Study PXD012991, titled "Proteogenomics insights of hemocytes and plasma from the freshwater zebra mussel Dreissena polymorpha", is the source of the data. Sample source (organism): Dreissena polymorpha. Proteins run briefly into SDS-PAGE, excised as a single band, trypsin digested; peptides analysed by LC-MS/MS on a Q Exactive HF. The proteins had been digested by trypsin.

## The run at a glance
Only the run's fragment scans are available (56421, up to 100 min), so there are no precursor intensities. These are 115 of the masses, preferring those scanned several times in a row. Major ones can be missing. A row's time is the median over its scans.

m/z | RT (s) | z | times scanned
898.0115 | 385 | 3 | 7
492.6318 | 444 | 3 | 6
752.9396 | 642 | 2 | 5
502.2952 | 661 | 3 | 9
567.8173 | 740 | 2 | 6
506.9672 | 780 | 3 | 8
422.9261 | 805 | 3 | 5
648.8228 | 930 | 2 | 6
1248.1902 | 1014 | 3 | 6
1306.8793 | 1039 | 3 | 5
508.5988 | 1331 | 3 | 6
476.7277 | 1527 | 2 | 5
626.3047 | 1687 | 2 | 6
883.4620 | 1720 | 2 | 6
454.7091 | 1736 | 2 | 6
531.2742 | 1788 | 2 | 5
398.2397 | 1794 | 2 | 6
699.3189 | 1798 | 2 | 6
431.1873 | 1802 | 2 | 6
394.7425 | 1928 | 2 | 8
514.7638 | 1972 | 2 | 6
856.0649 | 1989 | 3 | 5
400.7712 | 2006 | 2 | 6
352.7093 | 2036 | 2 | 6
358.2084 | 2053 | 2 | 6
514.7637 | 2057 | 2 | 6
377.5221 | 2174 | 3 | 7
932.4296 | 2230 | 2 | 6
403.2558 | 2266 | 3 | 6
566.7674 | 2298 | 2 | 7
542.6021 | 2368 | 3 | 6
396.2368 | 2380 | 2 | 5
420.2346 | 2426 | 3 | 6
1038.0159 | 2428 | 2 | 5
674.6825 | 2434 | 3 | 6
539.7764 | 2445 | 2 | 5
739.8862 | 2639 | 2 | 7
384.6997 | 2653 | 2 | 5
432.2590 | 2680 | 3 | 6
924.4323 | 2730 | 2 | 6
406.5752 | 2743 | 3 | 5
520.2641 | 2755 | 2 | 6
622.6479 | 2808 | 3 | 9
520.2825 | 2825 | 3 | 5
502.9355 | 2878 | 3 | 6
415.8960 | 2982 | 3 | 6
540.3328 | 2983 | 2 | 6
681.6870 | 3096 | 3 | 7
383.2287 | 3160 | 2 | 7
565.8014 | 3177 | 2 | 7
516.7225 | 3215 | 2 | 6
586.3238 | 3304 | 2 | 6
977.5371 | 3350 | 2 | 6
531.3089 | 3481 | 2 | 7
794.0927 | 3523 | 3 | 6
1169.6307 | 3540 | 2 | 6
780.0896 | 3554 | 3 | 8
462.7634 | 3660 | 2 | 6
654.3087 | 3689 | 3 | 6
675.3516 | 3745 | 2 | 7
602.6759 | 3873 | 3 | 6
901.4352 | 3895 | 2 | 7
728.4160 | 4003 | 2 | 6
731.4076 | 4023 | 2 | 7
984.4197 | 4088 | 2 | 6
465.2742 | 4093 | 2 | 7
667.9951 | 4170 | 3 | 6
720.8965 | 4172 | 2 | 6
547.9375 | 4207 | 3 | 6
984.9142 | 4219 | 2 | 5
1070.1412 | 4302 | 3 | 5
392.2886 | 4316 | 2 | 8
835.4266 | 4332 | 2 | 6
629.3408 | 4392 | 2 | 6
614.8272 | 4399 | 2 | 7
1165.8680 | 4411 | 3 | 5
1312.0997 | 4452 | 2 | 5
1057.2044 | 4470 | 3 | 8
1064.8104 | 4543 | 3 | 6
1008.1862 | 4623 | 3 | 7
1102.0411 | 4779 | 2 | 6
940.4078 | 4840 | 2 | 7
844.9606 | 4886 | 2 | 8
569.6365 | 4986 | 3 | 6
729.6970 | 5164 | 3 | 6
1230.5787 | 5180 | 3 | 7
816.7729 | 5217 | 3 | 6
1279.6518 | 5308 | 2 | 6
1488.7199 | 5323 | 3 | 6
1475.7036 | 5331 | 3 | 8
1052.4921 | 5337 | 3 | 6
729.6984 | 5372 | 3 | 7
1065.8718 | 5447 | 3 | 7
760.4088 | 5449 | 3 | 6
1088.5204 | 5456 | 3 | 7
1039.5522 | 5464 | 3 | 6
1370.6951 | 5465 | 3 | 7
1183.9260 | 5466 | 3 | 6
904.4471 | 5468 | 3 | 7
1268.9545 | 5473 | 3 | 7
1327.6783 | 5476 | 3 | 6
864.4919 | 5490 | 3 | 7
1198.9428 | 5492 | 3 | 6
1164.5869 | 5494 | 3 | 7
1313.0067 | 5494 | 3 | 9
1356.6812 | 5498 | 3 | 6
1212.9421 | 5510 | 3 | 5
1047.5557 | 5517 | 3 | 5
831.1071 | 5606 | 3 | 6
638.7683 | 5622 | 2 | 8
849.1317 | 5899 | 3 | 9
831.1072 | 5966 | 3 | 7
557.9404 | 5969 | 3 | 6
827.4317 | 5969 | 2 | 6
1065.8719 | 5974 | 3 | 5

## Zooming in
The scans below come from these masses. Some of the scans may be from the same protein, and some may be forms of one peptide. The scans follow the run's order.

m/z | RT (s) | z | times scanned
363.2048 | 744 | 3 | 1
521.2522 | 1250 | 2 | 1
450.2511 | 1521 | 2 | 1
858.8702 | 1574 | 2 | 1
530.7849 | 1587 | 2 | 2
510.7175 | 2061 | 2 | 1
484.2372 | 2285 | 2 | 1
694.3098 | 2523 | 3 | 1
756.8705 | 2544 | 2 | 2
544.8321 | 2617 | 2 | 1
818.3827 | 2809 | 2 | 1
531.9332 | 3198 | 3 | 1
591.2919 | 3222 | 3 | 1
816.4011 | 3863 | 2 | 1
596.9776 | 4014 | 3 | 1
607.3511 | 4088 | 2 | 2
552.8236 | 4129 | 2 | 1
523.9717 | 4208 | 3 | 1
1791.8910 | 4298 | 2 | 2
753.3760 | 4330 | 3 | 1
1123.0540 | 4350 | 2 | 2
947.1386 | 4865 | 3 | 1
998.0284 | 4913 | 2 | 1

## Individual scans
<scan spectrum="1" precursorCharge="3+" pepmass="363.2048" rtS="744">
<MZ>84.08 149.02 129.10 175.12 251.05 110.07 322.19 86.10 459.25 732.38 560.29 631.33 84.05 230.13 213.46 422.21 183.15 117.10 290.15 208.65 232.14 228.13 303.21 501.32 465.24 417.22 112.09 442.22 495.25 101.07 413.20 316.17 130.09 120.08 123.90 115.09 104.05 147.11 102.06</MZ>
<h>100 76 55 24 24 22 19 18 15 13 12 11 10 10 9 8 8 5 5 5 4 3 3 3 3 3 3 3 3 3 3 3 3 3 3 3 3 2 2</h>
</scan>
Suggested sequence: KVQTATHFR, confident
Protein: vesicle-fusing ATPase (DPMN_176516, A0A9D4E720)
Ions assigned: 175.12 (y1) | 322.19 (y2) | 459.25 (y3) | 230.13 (y3^2+) | 560.29 (y4) | 631.33 (y5) | 316.17 (y5^2+) | 732.38 (y6) | 442.22 (y3-NH3) | 422.21 (y7-NH3^2+) | 84.05 (imm. Q-NH3) | 84.08 (imm. K-NH3) | 101.07 (imm. Q) | 110.07 (imm. H) | 112.09 (imm. R-NH3) | 120.08 (imm. F)

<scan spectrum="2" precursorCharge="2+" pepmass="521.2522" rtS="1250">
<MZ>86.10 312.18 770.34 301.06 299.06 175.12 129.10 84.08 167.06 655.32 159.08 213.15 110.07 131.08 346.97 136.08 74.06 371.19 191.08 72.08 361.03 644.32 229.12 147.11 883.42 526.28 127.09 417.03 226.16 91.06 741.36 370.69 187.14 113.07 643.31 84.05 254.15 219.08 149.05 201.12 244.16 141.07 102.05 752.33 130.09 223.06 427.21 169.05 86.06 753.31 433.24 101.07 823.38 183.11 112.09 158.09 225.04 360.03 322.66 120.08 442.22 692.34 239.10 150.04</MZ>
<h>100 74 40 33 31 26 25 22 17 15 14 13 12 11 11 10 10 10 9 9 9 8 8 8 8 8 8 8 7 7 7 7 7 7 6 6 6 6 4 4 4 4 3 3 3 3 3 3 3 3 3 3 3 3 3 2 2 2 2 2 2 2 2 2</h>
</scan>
Suggested sequence: GTIDEVDHR, confident
Protein: 26S proteasome non-ATPase regulatory subunit 13 (DPMN_040898, A0A9D4CXK3)
Ions assigned: 175.12 (y1) | 312.18 (y2) | 427.21 (y3) | 526.28 (y4) | 655.32 (y5) | 770.34 (y6) | 883.42 (y7) | 442.22 (y7^2+) | 159.08 (b2) | 158.09 (y1-NH3) | 752.33 (y6-H2O) | 753.31 (y6-NH3) | 141.07 (b2-H2O) | 254.15 (b3-H2O) | 131.08 (a2) | 244.16 (a3) | 201.12 (internal-ID-CO) | 229.12 (internal-ID) | 72.08 (imm. V) | 74.06 (imm. T) | 84.05 (imm. E-H2O) | 86.10 (imm. L/I) | 102.05 (imm. E) | 110.07 (imm. H) | 112.09 (imm. R-NH3)

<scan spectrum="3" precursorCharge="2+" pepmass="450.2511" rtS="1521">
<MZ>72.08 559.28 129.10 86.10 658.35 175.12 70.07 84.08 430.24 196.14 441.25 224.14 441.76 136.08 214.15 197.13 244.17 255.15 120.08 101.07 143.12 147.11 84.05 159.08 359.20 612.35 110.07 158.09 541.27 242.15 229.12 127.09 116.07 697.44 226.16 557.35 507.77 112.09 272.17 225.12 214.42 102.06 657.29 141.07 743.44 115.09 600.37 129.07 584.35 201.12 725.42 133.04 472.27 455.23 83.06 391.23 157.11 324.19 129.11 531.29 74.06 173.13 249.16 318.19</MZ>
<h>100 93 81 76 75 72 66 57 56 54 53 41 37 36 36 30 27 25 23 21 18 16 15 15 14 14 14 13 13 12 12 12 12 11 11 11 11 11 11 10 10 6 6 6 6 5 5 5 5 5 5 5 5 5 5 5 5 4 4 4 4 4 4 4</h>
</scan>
Suggested sequence: QLVEASPR, confident
Protein: NADAR domain-containing protein (DPMN_085383, A0A9D3YFM4)
Ions assigned: 175.12 (y1) | 272.17 (y2) | 359.20 (y3) | 430.24 (y4) | 559.28 (y5) | 658.35 (y6) | 242.15 (b2) | 157.11 (y1-H2O) | 158.09 (y1-NH3) | 255.15 (y2-NH3) | 541.27 (y5-H2O) | 224.14 (b2-H2O) | 225.12 (b2-NH3) | 324.19 (b3-NH3) | 101.07 (a1) | 214.15 (a2) | 441.25 (parent-H2O^2+) | 141.07 (internal-AS-H2O) | 159.08 (internal-AS) | 201.12 (internal-VE-CO) | 229.12 (internal-VE) | 70.07 (imm. P) | 72.08 (imm. V) | 84.05 (imm. E-H2O) | 86.10 (imm. L/I) | 102.06 (imm. E) | 112.09 (imm. R-NH3) | 129.11 (imm. R)

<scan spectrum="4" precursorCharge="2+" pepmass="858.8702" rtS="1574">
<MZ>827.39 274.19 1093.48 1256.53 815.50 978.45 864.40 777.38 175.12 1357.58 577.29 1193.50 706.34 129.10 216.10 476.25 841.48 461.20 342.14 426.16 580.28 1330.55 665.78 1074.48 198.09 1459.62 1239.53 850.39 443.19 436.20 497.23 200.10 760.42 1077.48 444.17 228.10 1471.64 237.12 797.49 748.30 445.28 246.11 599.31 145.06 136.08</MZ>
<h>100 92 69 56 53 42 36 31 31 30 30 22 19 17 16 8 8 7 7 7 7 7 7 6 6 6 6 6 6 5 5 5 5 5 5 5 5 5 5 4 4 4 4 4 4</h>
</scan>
Suggested sequence: SGTNTYDNSAETSDVR, confident
Protein: SHC-transforming protein 1 (DPMN_115168, A0A9D4QTI0)
Ions assigned: 175.12 (y1) | 274.19 (y2) | 476.25 (y4) | 577.29 (y5) | 706.34 (y6) | 777.38 (y7) | 864.40 (y8) | 978.45 (y9) | 1093.48 (y10) | 1256.53 (y11) | 1357.58 (y12) | 1471.64 (y13) | 145.06 (b2) | 246.11 (b3) | 461.20 (b5) | 228.10 (b3-H2O) | 342.14 (b4-H2O) | 443.19 (b5-H2O) | 444.17 (b5-NH3) | 198.09 (internal-TN-H2O) | 216.10 (internal-TN) | 136.08 (imm. Y)

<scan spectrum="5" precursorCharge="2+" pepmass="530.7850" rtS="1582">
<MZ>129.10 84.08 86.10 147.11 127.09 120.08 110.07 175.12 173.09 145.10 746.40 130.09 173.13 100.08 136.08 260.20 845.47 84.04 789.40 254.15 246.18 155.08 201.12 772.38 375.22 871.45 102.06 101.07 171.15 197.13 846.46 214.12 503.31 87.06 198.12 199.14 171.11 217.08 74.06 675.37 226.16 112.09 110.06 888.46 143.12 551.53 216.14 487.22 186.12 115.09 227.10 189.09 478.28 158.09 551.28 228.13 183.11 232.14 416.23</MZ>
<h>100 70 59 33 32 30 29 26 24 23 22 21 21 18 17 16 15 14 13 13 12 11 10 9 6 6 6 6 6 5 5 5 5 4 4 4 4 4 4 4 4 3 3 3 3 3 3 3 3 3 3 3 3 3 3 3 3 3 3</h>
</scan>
Suggested sequence: ATVNEK(carb)DLK, likely
Protein: vesicle-fusing ATPase (DPMN_176516, A0A9D4E720), if the peptide is right
Ions assigned: 147.11 (y1) | 260.20 (y2) | 375.22 (y3) | 675.37 (y5) | 789.40 (y6) | 173.09 (b2) | 129.10 (y1-H2O) | 130.09 (y1-NH3) | 772.38 (y6-NH3) | 871.45 (y7-NH3) | 155.08 (b2-H2O) | 254.15 (b3-H2O) | 145.10 (a2) | 74.06 (imm. T) | 84.04 (imm. E-H2O) | 84.08 (imm. K-NH3) | 86.10 (imm. L/I) | 87.06 (imm. N) | 102.06 (imm. E)

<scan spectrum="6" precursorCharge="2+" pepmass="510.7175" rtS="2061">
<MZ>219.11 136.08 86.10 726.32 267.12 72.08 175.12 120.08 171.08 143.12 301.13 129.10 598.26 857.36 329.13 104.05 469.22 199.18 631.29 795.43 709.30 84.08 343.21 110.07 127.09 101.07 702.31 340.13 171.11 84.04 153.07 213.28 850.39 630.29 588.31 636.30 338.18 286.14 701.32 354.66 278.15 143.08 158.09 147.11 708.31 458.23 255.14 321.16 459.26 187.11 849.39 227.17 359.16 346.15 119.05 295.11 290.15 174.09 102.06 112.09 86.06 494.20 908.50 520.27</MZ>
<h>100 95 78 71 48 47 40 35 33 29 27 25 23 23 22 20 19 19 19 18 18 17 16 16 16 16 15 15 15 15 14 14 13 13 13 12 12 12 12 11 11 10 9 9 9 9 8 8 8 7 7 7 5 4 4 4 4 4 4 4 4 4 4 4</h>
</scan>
Suggested sequence: YMQEMYR, confident
Protein: Ribosomal protein L15 (DPMN_010003, A0A9D4S0M6)
Ions assigned: 175.12 (y1) | 338.18 (y2) | 469.22 (y3) | 598.26 (y4) | 726.32 (y5) | 857.36 (y6) | 295.11 (b2) | 158.09 (y1-NH3) | 321.16 (y2-NH3) | 708.31 (y5-H2O) | 709.30 (y5-NH3) | 354.66 (y5-H2O^2+) | 267.12 (a2) | 84.04 (imm. E-H2O) | 101.07 (imm. Q) | 102.06 (imm. E) | 104.05 (imm. M) | 112.09 (imm. R-NH3) | 136.08 (imm. Y)

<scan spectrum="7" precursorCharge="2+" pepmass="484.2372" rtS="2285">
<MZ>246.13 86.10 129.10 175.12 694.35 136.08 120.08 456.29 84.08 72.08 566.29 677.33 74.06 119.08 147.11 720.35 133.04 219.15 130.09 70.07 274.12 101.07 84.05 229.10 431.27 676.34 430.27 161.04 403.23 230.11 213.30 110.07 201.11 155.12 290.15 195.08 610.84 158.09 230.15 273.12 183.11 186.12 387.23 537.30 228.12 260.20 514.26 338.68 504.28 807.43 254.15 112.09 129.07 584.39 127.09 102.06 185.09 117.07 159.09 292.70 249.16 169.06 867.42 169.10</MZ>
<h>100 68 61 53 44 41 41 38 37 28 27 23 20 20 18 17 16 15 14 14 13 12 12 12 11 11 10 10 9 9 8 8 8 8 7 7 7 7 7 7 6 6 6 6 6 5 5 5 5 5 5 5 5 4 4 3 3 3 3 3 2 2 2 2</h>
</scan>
Suggested sequence: C(cam)IQYLDR, confident
Protein: vesicle-fusing ATPase (DPMN_176516, A0A9D4E720)
Ions assigned: 175.12 (y1) | 290.15 (y2) | 403.23 (y3) | 566.29 (y4) | 694.35 (y5) | 807.43 (y6) | 274.12 (b2) | 158.09 (y1-NH3) | 273.12 (y2-NH3) | 676.34 (y5-H2O) | 677.33 (y5-NH3) | 338.68 (y5-H2O^2+) | 133.04 (a1) | 246.13 (a2) | 84.05 (imm. Q-NH3) | 86.10 (imm. L/I) | 101.07 (imm. Q) | 112.09 (imm. R-NH3) | 136.08 (imm. Y)

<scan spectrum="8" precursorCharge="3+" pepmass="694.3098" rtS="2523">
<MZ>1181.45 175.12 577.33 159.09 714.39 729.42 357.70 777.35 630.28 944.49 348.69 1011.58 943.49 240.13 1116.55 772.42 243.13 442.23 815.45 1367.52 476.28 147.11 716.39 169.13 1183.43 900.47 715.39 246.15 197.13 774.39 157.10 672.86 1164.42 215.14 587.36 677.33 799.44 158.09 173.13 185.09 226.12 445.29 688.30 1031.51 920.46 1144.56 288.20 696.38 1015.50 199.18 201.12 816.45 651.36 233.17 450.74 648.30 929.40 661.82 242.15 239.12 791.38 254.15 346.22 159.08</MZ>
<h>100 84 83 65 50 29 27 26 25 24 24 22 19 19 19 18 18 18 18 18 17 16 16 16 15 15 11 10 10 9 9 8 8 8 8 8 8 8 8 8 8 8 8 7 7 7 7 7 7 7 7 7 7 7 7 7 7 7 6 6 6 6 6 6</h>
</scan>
Suggested sequence: NRETEFC(cam)EDWHTSTIR, confident
Protein: Uncharacterized protein (DPMN_051720, A0A9D4CJ38)
Ions assigned: 175.12 (y1) | 288.20 (y2) | 476.28 (y4) | 577.33 (y5) | 714.39 (y6) | 357.70 (y6^2+) | 900.47 (y7) | 450.74 (y7^2+) | 1015.50 (y8) | 1144.56 (y9) | 630.28 (b5) | 777.35 (b6) | 1181.45 (b9) | 1367.52 (b10) | 158.09 (y1-NH3) | 696.38 (y6-H2O) | 348.69 (y6-H2O^2+) | 442.23 (y7-NH3^2+) | 1164.42 (b9-NH3) | 688.30 (parent-H2O^3+) | 197.13 (internal-TI-H2O) | 215.14 (internal-TI) | 239.12 (internal-HT) | 159.09 (imm. W)

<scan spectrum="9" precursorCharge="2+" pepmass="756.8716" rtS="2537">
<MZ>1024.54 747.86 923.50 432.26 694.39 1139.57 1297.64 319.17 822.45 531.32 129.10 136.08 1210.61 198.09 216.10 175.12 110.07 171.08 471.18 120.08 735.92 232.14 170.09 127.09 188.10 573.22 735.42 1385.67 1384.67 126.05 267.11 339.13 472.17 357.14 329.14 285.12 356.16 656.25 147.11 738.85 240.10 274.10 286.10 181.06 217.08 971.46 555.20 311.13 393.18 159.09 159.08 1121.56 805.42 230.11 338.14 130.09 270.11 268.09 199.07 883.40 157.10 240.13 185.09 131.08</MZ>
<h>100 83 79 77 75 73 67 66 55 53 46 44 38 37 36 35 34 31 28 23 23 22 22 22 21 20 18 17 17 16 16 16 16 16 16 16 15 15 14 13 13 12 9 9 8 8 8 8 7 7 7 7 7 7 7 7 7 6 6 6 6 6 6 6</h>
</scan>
Suggested sequence: QSSADTTQYVLSGR, confident
Protein: SHC-transforming protein 1 (DPMN_115168, A0A9D4QTI0)
Ions assigned: 175.12 (y1) | 232.14 (y2) | 319.17 (y3) | 432.26 (y4) | 531.32 (y5) | 694.39 (y6) | 822.45 (y7) | 923.50 (y8) | 1024.54 (y9) | 1139.57 (y10) | 1210.61 (y11) | 1297.64 (y12) | 1384.67 (y13) | 216.10 (b2) | 805.42 (y7-NH3) | 1121.56 (y10-H2O) | 198.09 (b2-H2O) | 199.07 (b2-NH3) | 285.12 (b3-H2O) | 286.10 (b3-NH3) | 356.16 (b4-H2O) | 357.14 (b4-NH3) | 471.18 (b5-H2O) | 573.22 (b6-NH3) | 188.10 (a2) | 747.86 (parent-H2O^2+) | 131.08 (internal-SA-CO) | 159.08 (internal-SA) | 217.08 (internal-DT) | 230.11 (internal-TQ) | 274.10 (internal-SAD) | 393.18 (internal-TQY) | 136.08 (imm. Y) | 1385.67 (y13 13C)

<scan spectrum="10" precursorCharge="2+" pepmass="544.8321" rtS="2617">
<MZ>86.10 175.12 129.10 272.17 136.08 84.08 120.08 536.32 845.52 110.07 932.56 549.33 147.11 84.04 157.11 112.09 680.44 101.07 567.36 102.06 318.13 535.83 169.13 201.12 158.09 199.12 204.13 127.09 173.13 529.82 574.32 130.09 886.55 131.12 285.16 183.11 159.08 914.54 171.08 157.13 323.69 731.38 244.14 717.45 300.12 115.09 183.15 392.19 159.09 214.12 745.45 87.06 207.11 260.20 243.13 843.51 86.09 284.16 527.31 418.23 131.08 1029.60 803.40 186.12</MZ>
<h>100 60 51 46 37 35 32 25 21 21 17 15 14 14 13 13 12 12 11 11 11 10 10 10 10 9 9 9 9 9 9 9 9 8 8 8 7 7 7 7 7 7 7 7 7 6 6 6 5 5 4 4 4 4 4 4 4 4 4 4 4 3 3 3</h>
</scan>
Suggested sequence: RSPLLIYAR, confident
Protein: Uncharacterized protein (DPMN_039097, A0A9D4RP99)
Ions assigned: 175.12 (y1) | 845.52 (y7) | 932.56 (y8) | 244.14 (b2) | 567.36 (b5) | 680.44 (b6) | 843.51 (b7) | 914.54 (b8) | 157.11 (y1-H2O) | 158.09 (y1-NH3) | 392.19 (y3-NH3) | 886.55 (a8) | 535.83 (parent-H2O^2+) | 536.32 (parent-NH3^2+) | 86.10 (imm. L/I) | 112.09 (imm. R-NH3) | 136.08 (imm. Y)

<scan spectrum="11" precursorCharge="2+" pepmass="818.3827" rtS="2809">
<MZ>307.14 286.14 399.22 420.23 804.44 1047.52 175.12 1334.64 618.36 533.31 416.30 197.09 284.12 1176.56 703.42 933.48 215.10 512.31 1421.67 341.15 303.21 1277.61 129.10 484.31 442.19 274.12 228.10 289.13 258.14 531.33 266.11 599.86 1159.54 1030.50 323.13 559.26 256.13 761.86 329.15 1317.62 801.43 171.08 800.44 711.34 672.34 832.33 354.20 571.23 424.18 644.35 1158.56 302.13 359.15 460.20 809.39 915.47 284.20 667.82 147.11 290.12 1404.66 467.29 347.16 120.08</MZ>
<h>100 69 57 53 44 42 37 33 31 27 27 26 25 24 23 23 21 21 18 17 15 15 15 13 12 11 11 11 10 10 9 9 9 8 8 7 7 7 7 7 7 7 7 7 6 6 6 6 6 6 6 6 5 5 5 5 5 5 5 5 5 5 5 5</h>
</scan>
Suggested sequence: (ac)-ATSGTENEWSDIKR, confident
Protein: Cytosolic purine 5'-nucleotidase (DPMN_164381, A0A9D4ITP3)
Ions assigned: 175.12 (y1) | 303.21 (y2) | 416.30 (y3) | 531.33 (y4) | 618.36 (y5) | 804.44 (y6) | 933.48 (y7) | 1047.52 (y8) | 1176.56 (y9) | 1277.61 (y10) | 1334.64 (y11) | 667.82 (y11^2+) | 1421.67 (y12) | 711.34 (y12^2+) | 761.86 (y13^2+) | 215.10 (b2) | 302.13 (b3) | 359.15 (b4) | 460.20 (b5) | 832.33 (b8) | 915.47 (y7-H2O) | 1030.50 (y8-NH3) | 1158.56 (y9-H2O) | 1159.54 (y9-NH3) | 1317.62 (y11-NH3) | 197.09 (b2-H2O) | 284.12 (b3-H2O) | 341.15 (b4-H2O) | 442.19 (b5-H2O) | 571.23 (b6-H2O) | 809.39 (parent-H2O^2+) | 274.12 (internal-WS) | 347.16 (internal-TSGT)

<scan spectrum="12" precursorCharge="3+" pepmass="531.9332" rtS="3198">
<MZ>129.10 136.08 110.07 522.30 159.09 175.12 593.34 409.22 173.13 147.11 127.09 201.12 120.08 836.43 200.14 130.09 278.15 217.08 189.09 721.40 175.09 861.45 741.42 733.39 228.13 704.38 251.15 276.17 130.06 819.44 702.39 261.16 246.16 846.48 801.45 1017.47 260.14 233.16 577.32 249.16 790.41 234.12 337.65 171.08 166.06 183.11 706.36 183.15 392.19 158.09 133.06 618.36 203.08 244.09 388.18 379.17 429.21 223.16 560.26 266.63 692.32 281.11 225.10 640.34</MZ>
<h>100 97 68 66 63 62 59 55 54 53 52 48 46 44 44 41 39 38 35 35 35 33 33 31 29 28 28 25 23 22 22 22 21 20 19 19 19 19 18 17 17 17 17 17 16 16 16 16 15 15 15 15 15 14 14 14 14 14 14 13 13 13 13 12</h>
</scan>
Suggested sequence: LHDGHNTLEWLMK, confident
Protein: Uncharacterized protein (DPMN_139111, A0A9D4G540)
Ions assigned: 147.11 (y1) | 278.15 (y2) | 577.32 (y4) | 706.36 (y5) | 819.44 (y6) | 251.15 (b2) | 560.26 (b5) | 337.65 (b6^2+) | 388.18 (b7^2+) | 1017.47 (b9) | 129.10 (y1-H2O) | 130.09 (y1-NH3) | 260.14 (y2-H2O) | 379.17 (b7-H2O^2+) | 223.16 (a2) | 429.21 (internal-LEW) | 110.07 (imm. H) | 159.09 (imm. W)

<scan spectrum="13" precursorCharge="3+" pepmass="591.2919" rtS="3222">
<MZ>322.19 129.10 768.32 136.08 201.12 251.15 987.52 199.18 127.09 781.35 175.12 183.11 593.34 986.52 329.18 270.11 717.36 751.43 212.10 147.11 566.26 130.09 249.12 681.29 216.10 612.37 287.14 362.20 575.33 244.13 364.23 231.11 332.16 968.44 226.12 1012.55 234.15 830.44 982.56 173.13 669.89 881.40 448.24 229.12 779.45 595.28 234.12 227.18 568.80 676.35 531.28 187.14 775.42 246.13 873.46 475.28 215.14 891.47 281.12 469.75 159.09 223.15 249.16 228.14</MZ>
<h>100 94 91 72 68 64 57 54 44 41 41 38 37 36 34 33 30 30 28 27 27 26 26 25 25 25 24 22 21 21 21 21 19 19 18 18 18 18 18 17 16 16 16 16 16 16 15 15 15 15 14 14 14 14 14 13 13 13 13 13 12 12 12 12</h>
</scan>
Suggested sequence: LHLGATPNSLSDEDFR, confident
Protein: vesicle-fusing ATPase (DPMN_176516, A0A9D4E720)
Ions assigned: 175.12 (y1) | 322.19 (y2) | 566.26 (y4) | 681.29 (y5) | 768.32 (y6) | 881.40 (y7) | 968.44 (y8) | 251.15 (b2) | 364.23 (b3) | 593.34 (b6) | 891.47 (b9) | 575.33 (b6-H2O) | 873.46 (b9-H2O) | 987.52 (b10-NH3) | 223.15 (a2)

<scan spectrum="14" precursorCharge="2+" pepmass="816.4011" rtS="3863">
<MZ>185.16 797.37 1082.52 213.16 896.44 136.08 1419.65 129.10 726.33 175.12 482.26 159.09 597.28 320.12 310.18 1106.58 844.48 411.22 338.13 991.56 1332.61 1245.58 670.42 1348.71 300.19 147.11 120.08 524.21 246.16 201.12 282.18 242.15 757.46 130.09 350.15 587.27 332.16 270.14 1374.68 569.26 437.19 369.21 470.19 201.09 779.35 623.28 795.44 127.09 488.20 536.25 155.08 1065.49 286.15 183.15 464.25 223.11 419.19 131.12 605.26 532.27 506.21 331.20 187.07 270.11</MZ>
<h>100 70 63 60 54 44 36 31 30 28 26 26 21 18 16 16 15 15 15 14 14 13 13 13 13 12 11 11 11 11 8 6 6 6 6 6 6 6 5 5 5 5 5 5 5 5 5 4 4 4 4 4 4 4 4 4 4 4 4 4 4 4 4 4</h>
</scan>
Suggested sequence: VLSSYWVAEDATYK, confident
Protein: Ribosomal protein L15 (DPMN_010003, A0A9D4S0M6)
Ions assigned: 147.11 (y1) | 310.18 (y2) | 411.22 (y3) | 482.26 (y4) | 597.28 (y5) | 726.33 (y6) | 797.37 (y7) | 896.44 (y8) | 1082.52 (y9) | 1245.58 (y10) | 1332.61 (y11) | 1419.65 (y12) | 213.16 (b2) | 300.19 (b3) | 129.10 (y1-H2O) | 130.09 (y1-NH3) | 464.25 (y4-H2O) | 779.35 (y7-H2O) | 1065.49 (y9-NH3) | 282.18 (b3-H2O) | 369.21 (b4-H2O) | 532.27 (b5-H2O) | 185.16 (a2) | 187.07 (internal-DA) | 201.09 (internal-AE) | 201.12 (internal-LS) | 286.15 (internal-WV) | 320.12 (internal-SSY-H2O) | 338.13 (internal-SSY) | 350.15 (internal-YW) | 524.21 (internal-SSYW) | 536.25 (internal-SYWV) | 136.08 (imm. Y) | 159.09 (imm. W)

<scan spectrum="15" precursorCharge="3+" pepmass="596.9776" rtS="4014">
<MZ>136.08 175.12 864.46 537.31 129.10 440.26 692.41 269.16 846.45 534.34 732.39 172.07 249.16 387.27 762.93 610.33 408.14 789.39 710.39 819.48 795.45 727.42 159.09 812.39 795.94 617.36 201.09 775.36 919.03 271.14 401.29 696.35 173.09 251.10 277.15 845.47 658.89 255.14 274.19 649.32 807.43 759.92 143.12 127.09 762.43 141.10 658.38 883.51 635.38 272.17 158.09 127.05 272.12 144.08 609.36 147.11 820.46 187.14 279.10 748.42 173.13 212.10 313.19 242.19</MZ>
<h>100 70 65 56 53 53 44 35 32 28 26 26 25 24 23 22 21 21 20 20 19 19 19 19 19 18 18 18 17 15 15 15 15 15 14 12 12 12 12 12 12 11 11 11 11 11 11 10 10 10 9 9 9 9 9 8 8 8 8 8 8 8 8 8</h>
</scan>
Suggested sequence: LKDYEYLGDGTFLVR, confident
Protein: phosphoinositide phospholipase C (DPMN_174369, A0A9D4E664)
Ions assigned: 175.12 (y1) | 274.19 (y2) | 387.27 (y3) | 534.34 (y4) | 635.38 (y5) | 692.41 (y6) | 807.43 (y7) | 864.46 (y8) | 242.19 (b2) | 649.32 (b5) | 812.39 (b6) | 158.09 (y1-NH3) | 846.45 (y8-H2O) | 408.14 (internal-DYE) | 136.08 (imm. Y)

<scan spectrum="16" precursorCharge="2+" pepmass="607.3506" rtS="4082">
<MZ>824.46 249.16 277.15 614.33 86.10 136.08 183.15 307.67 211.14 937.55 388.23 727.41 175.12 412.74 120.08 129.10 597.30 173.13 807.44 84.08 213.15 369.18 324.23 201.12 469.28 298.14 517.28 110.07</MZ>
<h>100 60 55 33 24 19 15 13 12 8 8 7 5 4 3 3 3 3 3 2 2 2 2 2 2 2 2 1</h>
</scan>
Suggested sequence: IYIPLPEAAAR, confident
Protein: vesicle-fusing ATPase (DPMN_176516, A0A9D4E720)
Ions assigned: 175.12 (y1) | 388.23 (y4) | 517.28 (y5) | 614.33 (y6) | 307.67 (y6^2+) | 727.41 (y7) | 824.46 (y8) | 412.74 (y8^2+) | 937.55 (y9) | 469.28 (y9^2+) | 277.15 (b2) | 597.30 (y6-NH3) | 249.16 (a2) | 183.15 (internal-IP-CO) | 211.14 (internal-IP) | 298.14 (internal-PEA) | 324.23 (internal-IPL) | 369.18 (internal-PEAA) | 86.10 (imm. L/I) | 136.08 (imm. Y)

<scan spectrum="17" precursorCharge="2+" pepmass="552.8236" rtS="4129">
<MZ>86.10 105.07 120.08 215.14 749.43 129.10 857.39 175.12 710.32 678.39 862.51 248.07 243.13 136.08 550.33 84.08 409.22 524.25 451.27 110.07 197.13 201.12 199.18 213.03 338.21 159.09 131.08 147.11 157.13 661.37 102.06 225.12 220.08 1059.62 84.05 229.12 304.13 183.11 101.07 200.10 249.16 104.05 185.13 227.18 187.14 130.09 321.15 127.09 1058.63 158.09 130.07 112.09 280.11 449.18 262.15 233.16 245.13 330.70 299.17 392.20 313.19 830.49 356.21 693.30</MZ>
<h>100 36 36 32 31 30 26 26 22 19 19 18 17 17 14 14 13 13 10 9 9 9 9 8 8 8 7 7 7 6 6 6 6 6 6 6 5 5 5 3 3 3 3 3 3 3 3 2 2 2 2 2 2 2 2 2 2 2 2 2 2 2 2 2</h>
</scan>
Suggested sequence: ELLAQVLYR, confident
Protein: Signal recognition particle subunit SRP72 (DPMN_163156, A0A9D4IUX8)
Ions assigned: 175.12 (y1) | 451.27 (y3) | 550.33 (y4) | 678.39 (y5) | 749.43 (y6) | 862.51 (y7) | 243.13 (b2) | 356.21 (b3) | 158.09 (y1-NH3) | 321.15 (y2-NH3) | 661.37 (y5-NH3) | 225.12 (b2-H2O) | 338.21 (b3-H2O) | 102.06 (a1) | 215.14 (a2) | 157.13 (internal-LA-CO) | 185.13 (internal-LA) | 199.18 (internal-LL-CO) | 200.10 (internal-AQ) | 227.18 (internal-LL) | 299.17 (internal-AQV) | 313.19 (internal-LAQ) | 84.05 (imm. E-H2O) | 86.10 (imm. L/I) | 101.07 (imm. Q) | 112.09 (imm. R-NH3) | 136.08 (imm. Y)

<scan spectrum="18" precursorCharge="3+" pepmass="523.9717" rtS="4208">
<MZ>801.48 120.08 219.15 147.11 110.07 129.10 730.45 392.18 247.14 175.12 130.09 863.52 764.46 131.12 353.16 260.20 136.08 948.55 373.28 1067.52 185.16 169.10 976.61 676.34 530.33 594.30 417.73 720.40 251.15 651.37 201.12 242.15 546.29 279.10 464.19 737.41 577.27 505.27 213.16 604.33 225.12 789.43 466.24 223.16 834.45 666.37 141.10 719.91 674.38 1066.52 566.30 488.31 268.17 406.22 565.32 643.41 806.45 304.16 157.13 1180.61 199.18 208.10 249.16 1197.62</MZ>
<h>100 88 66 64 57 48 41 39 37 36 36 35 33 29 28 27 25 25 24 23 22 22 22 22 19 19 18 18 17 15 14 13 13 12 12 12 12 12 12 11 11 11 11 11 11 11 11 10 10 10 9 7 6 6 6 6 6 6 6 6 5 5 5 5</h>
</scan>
Suggested sequence: IQTNHLVLYDLIK, confident
Protein: Active breakpoint cluster region-related protein (DPMN_100227, A0A9D4LGM8)
Ions assigned: 147.11 (y1) | 260.20 (y2) | 373.28 (y3) | 488.31 (y4) | 651.37 (y5) | 764.46 (y6) | 863.52 (y7) | 976.61 (y8) | 242.15 (b2) | 594.30 (b5) | 806.45 (b7) | 1197.62 (b10) | 129.10 (y1-H2O) | 130.09 (y1-NH3) | 719.91 (y12-H2O^2+) | 720.40 (y12-NH3^2+) | 225.12 (b2-NH3) | 577.27 (b5-NH3) | 789.43 (b7-NH3) | 1180.61 (b10-NH3) | 353.16 (internal-TNH) | 392.18 (internal-LYD) | 466.24 (internal-TNHL) | 505.27 (internal-LYDL) | 110.07 (imm. H) | 136.08 (imm. Y)

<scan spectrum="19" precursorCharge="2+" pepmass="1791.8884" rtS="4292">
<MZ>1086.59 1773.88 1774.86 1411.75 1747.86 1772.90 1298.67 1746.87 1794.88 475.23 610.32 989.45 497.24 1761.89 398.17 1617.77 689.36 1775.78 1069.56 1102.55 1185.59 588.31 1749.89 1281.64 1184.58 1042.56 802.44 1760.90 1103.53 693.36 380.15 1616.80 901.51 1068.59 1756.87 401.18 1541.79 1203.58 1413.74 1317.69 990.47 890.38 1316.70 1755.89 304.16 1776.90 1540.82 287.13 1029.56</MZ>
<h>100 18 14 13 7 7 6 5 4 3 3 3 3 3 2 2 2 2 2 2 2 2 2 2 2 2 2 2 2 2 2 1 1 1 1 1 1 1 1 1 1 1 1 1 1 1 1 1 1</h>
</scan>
Suggested sequence: not identified

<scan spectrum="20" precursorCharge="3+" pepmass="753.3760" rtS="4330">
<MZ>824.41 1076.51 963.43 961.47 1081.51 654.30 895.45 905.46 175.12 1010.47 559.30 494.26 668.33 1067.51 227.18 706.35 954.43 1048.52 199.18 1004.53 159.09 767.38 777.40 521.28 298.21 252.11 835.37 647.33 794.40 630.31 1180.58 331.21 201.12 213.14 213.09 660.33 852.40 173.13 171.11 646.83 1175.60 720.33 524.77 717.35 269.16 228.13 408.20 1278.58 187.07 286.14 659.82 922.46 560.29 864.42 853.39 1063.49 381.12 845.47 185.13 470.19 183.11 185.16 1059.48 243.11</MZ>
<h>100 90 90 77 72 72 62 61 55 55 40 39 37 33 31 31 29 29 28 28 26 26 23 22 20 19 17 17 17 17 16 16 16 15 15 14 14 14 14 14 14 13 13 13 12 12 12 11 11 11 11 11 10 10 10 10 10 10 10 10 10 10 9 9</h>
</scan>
Suggested sequence: GWIHPDEQLVADAGIC(cam)YGVR isolated at M+2, probable
Protein: SHC-transforming protein 1 (DPMN_115168, A0A9D4QTI0)
Ions assigned: 175.12 (y1) | 331.21 (y3) | 654.30 (y5) | 767.38 (y6) | 824.41 (y7) | 895.45 (y8) | 1010.47 (y9) | 1081.51 (y10) | 1180.58 (y11) | 647.33 (y12^2+) | 835.37 (b7) | 963.43 (b8) | 1076.51 (b9) | 1063.49 (y10-H2O) | 1059.48 (b9-NH3) | 1048.52 (a9) | 171.11 (internal-VA) | 187.07 (internal-AD) | 213.09 (internal-PD) | 286.14 (internal-VAD) | 381.12 (internal-C(cam)YG) | 470.19 (internal-PDEQ) | 159.09 (imm. W)

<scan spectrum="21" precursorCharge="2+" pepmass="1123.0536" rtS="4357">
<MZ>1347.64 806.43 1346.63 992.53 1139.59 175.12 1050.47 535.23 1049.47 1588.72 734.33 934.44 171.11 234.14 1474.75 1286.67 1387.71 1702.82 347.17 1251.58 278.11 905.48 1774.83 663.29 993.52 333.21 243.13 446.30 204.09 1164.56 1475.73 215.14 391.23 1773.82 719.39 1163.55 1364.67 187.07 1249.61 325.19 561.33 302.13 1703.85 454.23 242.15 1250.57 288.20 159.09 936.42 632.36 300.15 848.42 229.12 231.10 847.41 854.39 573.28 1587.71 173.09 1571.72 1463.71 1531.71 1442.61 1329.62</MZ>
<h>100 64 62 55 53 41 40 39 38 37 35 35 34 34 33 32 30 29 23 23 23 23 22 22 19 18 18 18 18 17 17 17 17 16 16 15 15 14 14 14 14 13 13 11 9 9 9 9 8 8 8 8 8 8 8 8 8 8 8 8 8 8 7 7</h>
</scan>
Suggested sequence: AVATEANNSTFFSVSSADLVSK, confident
Protein: vesicle-fusing ATPase (DPMN_176516, A0A9D4E720)
Ions assigned: 234.14 (y2) | 333.21 (y3) | 446.30 (y4) | 561.33 (y5) | 632.36 (y6) | 719.39 (y7) | 806.43 (y8) | 905.48 (y9) | 992.53 (y10) | 1139.59 (y11) | 1286.67 (y12) | 1387.71 (y13) | 1474.75 (y14) | 1702.82 (y16) | 171.11 (b2) | 242.15 (b3) | 325.19 (b4-H2O) | 454.23 (b5-H2O) | 300.15 (internal-ADL) | 302.13 (internal-ATE)

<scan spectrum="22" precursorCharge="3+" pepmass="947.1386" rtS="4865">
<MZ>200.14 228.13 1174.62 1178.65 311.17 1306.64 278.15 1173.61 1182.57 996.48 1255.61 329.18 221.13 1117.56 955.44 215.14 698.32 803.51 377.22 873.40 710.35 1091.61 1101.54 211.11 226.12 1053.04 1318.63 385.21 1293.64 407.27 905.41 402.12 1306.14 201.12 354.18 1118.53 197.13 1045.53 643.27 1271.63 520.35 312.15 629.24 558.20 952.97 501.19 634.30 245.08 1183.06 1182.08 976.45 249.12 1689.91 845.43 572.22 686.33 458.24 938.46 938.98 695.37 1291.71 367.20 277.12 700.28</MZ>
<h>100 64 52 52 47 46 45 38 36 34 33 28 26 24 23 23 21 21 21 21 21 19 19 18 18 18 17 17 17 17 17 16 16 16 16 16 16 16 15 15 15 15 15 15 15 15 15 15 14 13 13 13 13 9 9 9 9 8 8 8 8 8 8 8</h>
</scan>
Suggested sequence: NLTFEEISSETRLPENEVEMLVMK isolated at M+1, probable
Protein: 26S proteasome non-ATPase regulatory subunit 13 (DPMN_040898, A0A9D4CXK3)
Ions assigned: 278.15 (y2) | 377.22 (y3) | 311.17 (y5^2+) | 1318.63 (y11) | 952.97 (y16^2+) | 996.48 (y17^2+) | 1053.04 (y18^2+) | 1117.56 (y19^2+) | 1182.08 (y20^2+) | 1255.61 (y21^2+) | 1306.14 (y22^2+) | 228.13 (b2) | 329.18 (b3) | 211.11 (b2-NH3) | 312.15 (b3-NH3) | 458.24 (b4-H2O) | 200.14 (a2) | 1182.57 (y20^2+ 13C) | 1306.64 (y22^2+ 13C)

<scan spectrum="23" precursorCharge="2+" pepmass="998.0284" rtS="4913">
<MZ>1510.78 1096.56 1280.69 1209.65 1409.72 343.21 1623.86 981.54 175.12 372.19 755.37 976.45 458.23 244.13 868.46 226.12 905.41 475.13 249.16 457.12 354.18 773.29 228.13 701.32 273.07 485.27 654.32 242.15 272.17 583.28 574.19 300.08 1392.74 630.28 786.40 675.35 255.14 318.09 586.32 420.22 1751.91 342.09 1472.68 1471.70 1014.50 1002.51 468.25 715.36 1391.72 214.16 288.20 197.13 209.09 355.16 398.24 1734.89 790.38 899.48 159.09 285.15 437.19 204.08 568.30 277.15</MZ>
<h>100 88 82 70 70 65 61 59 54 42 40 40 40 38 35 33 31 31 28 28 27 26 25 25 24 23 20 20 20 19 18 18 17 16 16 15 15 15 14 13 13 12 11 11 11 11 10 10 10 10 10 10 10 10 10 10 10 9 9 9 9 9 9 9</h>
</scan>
Suggested sequence: DKQLTEAIDLLTAYTGSR, confident
Protein: Signal recognition particle subunit SRP72 (DPMN_163156, A0A9D4IUX8)
Ions assigned: 175.12 (y1) | 420.22 (y4) | 583.28 (y5) | 654.32 (y6) | 755.37 (y7) | 868.46 (y8) | 981.54 (y9) | 1096.56 (y10) | 1209.65 (y11) | 1280.69 (y12) | 1409.72 (y13) | 1510.78 (y14) | 1623.86 (y15) | 1751.91 (y16) | 244.13 (b2) | 372.19 (b3) | 485.27 (b4) | 586.32 (b5) | 715.36 (b6) | 786.40 (b7) | 899.48 (b8) | 1014.50 (b9) | 1391.72 (y13-H2O) | 1734.89 (y16-NH3) | 226.12 (b2-H2O) | 354.18 (b3-H2O) | 355.16 (b3-NH3) | 468.25 (b4-NH3) | 568.30 (b5-H2O) | 214.16 (internal-QL-CO) | 242.15 (internal-QL)

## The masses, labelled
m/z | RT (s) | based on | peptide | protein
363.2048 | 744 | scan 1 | KVQTATHFR | vesicle-fusing ATPase (A0A9D4E720)
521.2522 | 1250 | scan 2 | GTIDEVDHR | 26S proteasome non-ATPase regulatory subunit 13 (A0A9D4CXK3)
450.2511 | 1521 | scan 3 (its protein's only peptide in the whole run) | QLVEASPR | NADAR domain-containing protein (A0A9D3YFM4) (rests on one peptide)
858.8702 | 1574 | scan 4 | SGTNTYDNSAETSDVR | SHC-transforming protein 1 (A0A9D4QTI0)
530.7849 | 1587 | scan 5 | ATVNEK(carb)DLK (uncertain) | vesicle-fusing ATPase (A0A9D4E720), if the peptide is right
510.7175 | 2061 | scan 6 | YMQEMYR | Ribosomal protein L15 (A0A9D4S0M6)
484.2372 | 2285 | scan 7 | C(cam)IQYLDR | vesicle-fusing ATPase (A0A9D4E720)
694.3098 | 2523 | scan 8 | NRETEFC(cam)EDWHTSTIR | Uncharacterized protein (A0A9D4CJ38)
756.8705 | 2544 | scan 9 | QSSADTTQYVLSGR | SHC-transforming protein 1 (A0A9D4QTI0)
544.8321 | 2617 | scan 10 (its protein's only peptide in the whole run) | RSPLLIYAR | Uncharacterized protein (A0A9D4RP99) (rests on one peptide)
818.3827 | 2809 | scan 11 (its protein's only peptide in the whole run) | (ac)-ATSGTENEWSDIKR | Cytosolic purine 5'-nucleotidase (A0A9D4ITP3) (rests on one peptide)
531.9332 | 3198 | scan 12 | LHDGHNTLEWLMK | Uncharacterized protein (A0A9D4G540)
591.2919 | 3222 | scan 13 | LHLGATPNSLSDEDFR | vesicle-fusing ATPase (A0A9D4E720)
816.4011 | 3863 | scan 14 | VLSSYWVAEDATYK | Ribosomal protein L15 (A0A9D4S0M6)
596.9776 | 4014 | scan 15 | LKDYEYLGDGTFLVR | phosphoinositide phospholipase C (A0A9D4E664)
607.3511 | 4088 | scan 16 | IYIPLPEAAAR | vesicle-fusing ATPase (A0A9D4E720)
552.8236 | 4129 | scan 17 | ELLAQVLYR | Signal recognition particle subunit SRP72 (A0A9D4IUX8)
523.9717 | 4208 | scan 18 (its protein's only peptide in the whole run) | IQTNHLVLYDLIK | Active breakpoint cluster region-related protein (A0A9D4LGM8) (rests on one peptide)
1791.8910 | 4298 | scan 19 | unlabelled | -
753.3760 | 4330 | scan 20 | GWIHPDEQLVADAGIC(cam)YGVR isolated at M+2 | SHC-transforming protein 1 (A0A9D4QTI0)
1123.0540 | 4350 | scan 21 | AVATEANNSTFFSVSSADLVSK | vesicle-fusing ATPase (A0A9D4E720)
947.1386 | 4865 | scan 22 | NLTFEEISSETRLPENEVEMLVMK isolated at M+1 | 26S proteasome non-ATPase regulatory subunit 13 (A0A9D4CXK3)
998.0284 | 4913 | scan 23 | DKQLTEAIDLLTAYTGSR | Signal recognition particle subunit SRP72 (A0A9D4IUX8)

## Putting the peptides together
- Scans 1, 7, 13, 16 and 21: 5 peptides of vesicle-fusing ATPase (DPMN_176516, A0A9D4E720). These scans cover residues 60-66, 180-201, 290-300, 306-321 and 349-357 of its 438 residues. Scan 5 may belong here too.
- Scans 2 and 22: 2 peptides of 26S proteasome non-ATPase regulatory subunit 13 (DPMN_040898, A0A9D4CXK3). These scans cover residues 292-315 and 324-332 of its 378 residues.
- Scans 4, 9 and 20: 3 peptides of SHC-transforming protein 1 (DPMN_115168, A0A9D4QTI0). These scans cover residues 35-54, 309-324 and 408-421 of its 482 residues.
- Scans 6 and 14: 2 peptides of Ribosomal protein L15 (DPMN_010003, A0A9D4S0M6). These scans cover residues 6-12 and 115-128 of its 204 residues.
- Scans 17 and 23: 2 peptides of Signal recognition particle subunit SRP72 (DPMN_163156, A0A9D4IUX8). These scans cover residues 111-119 and 349-366 of its 418 residues.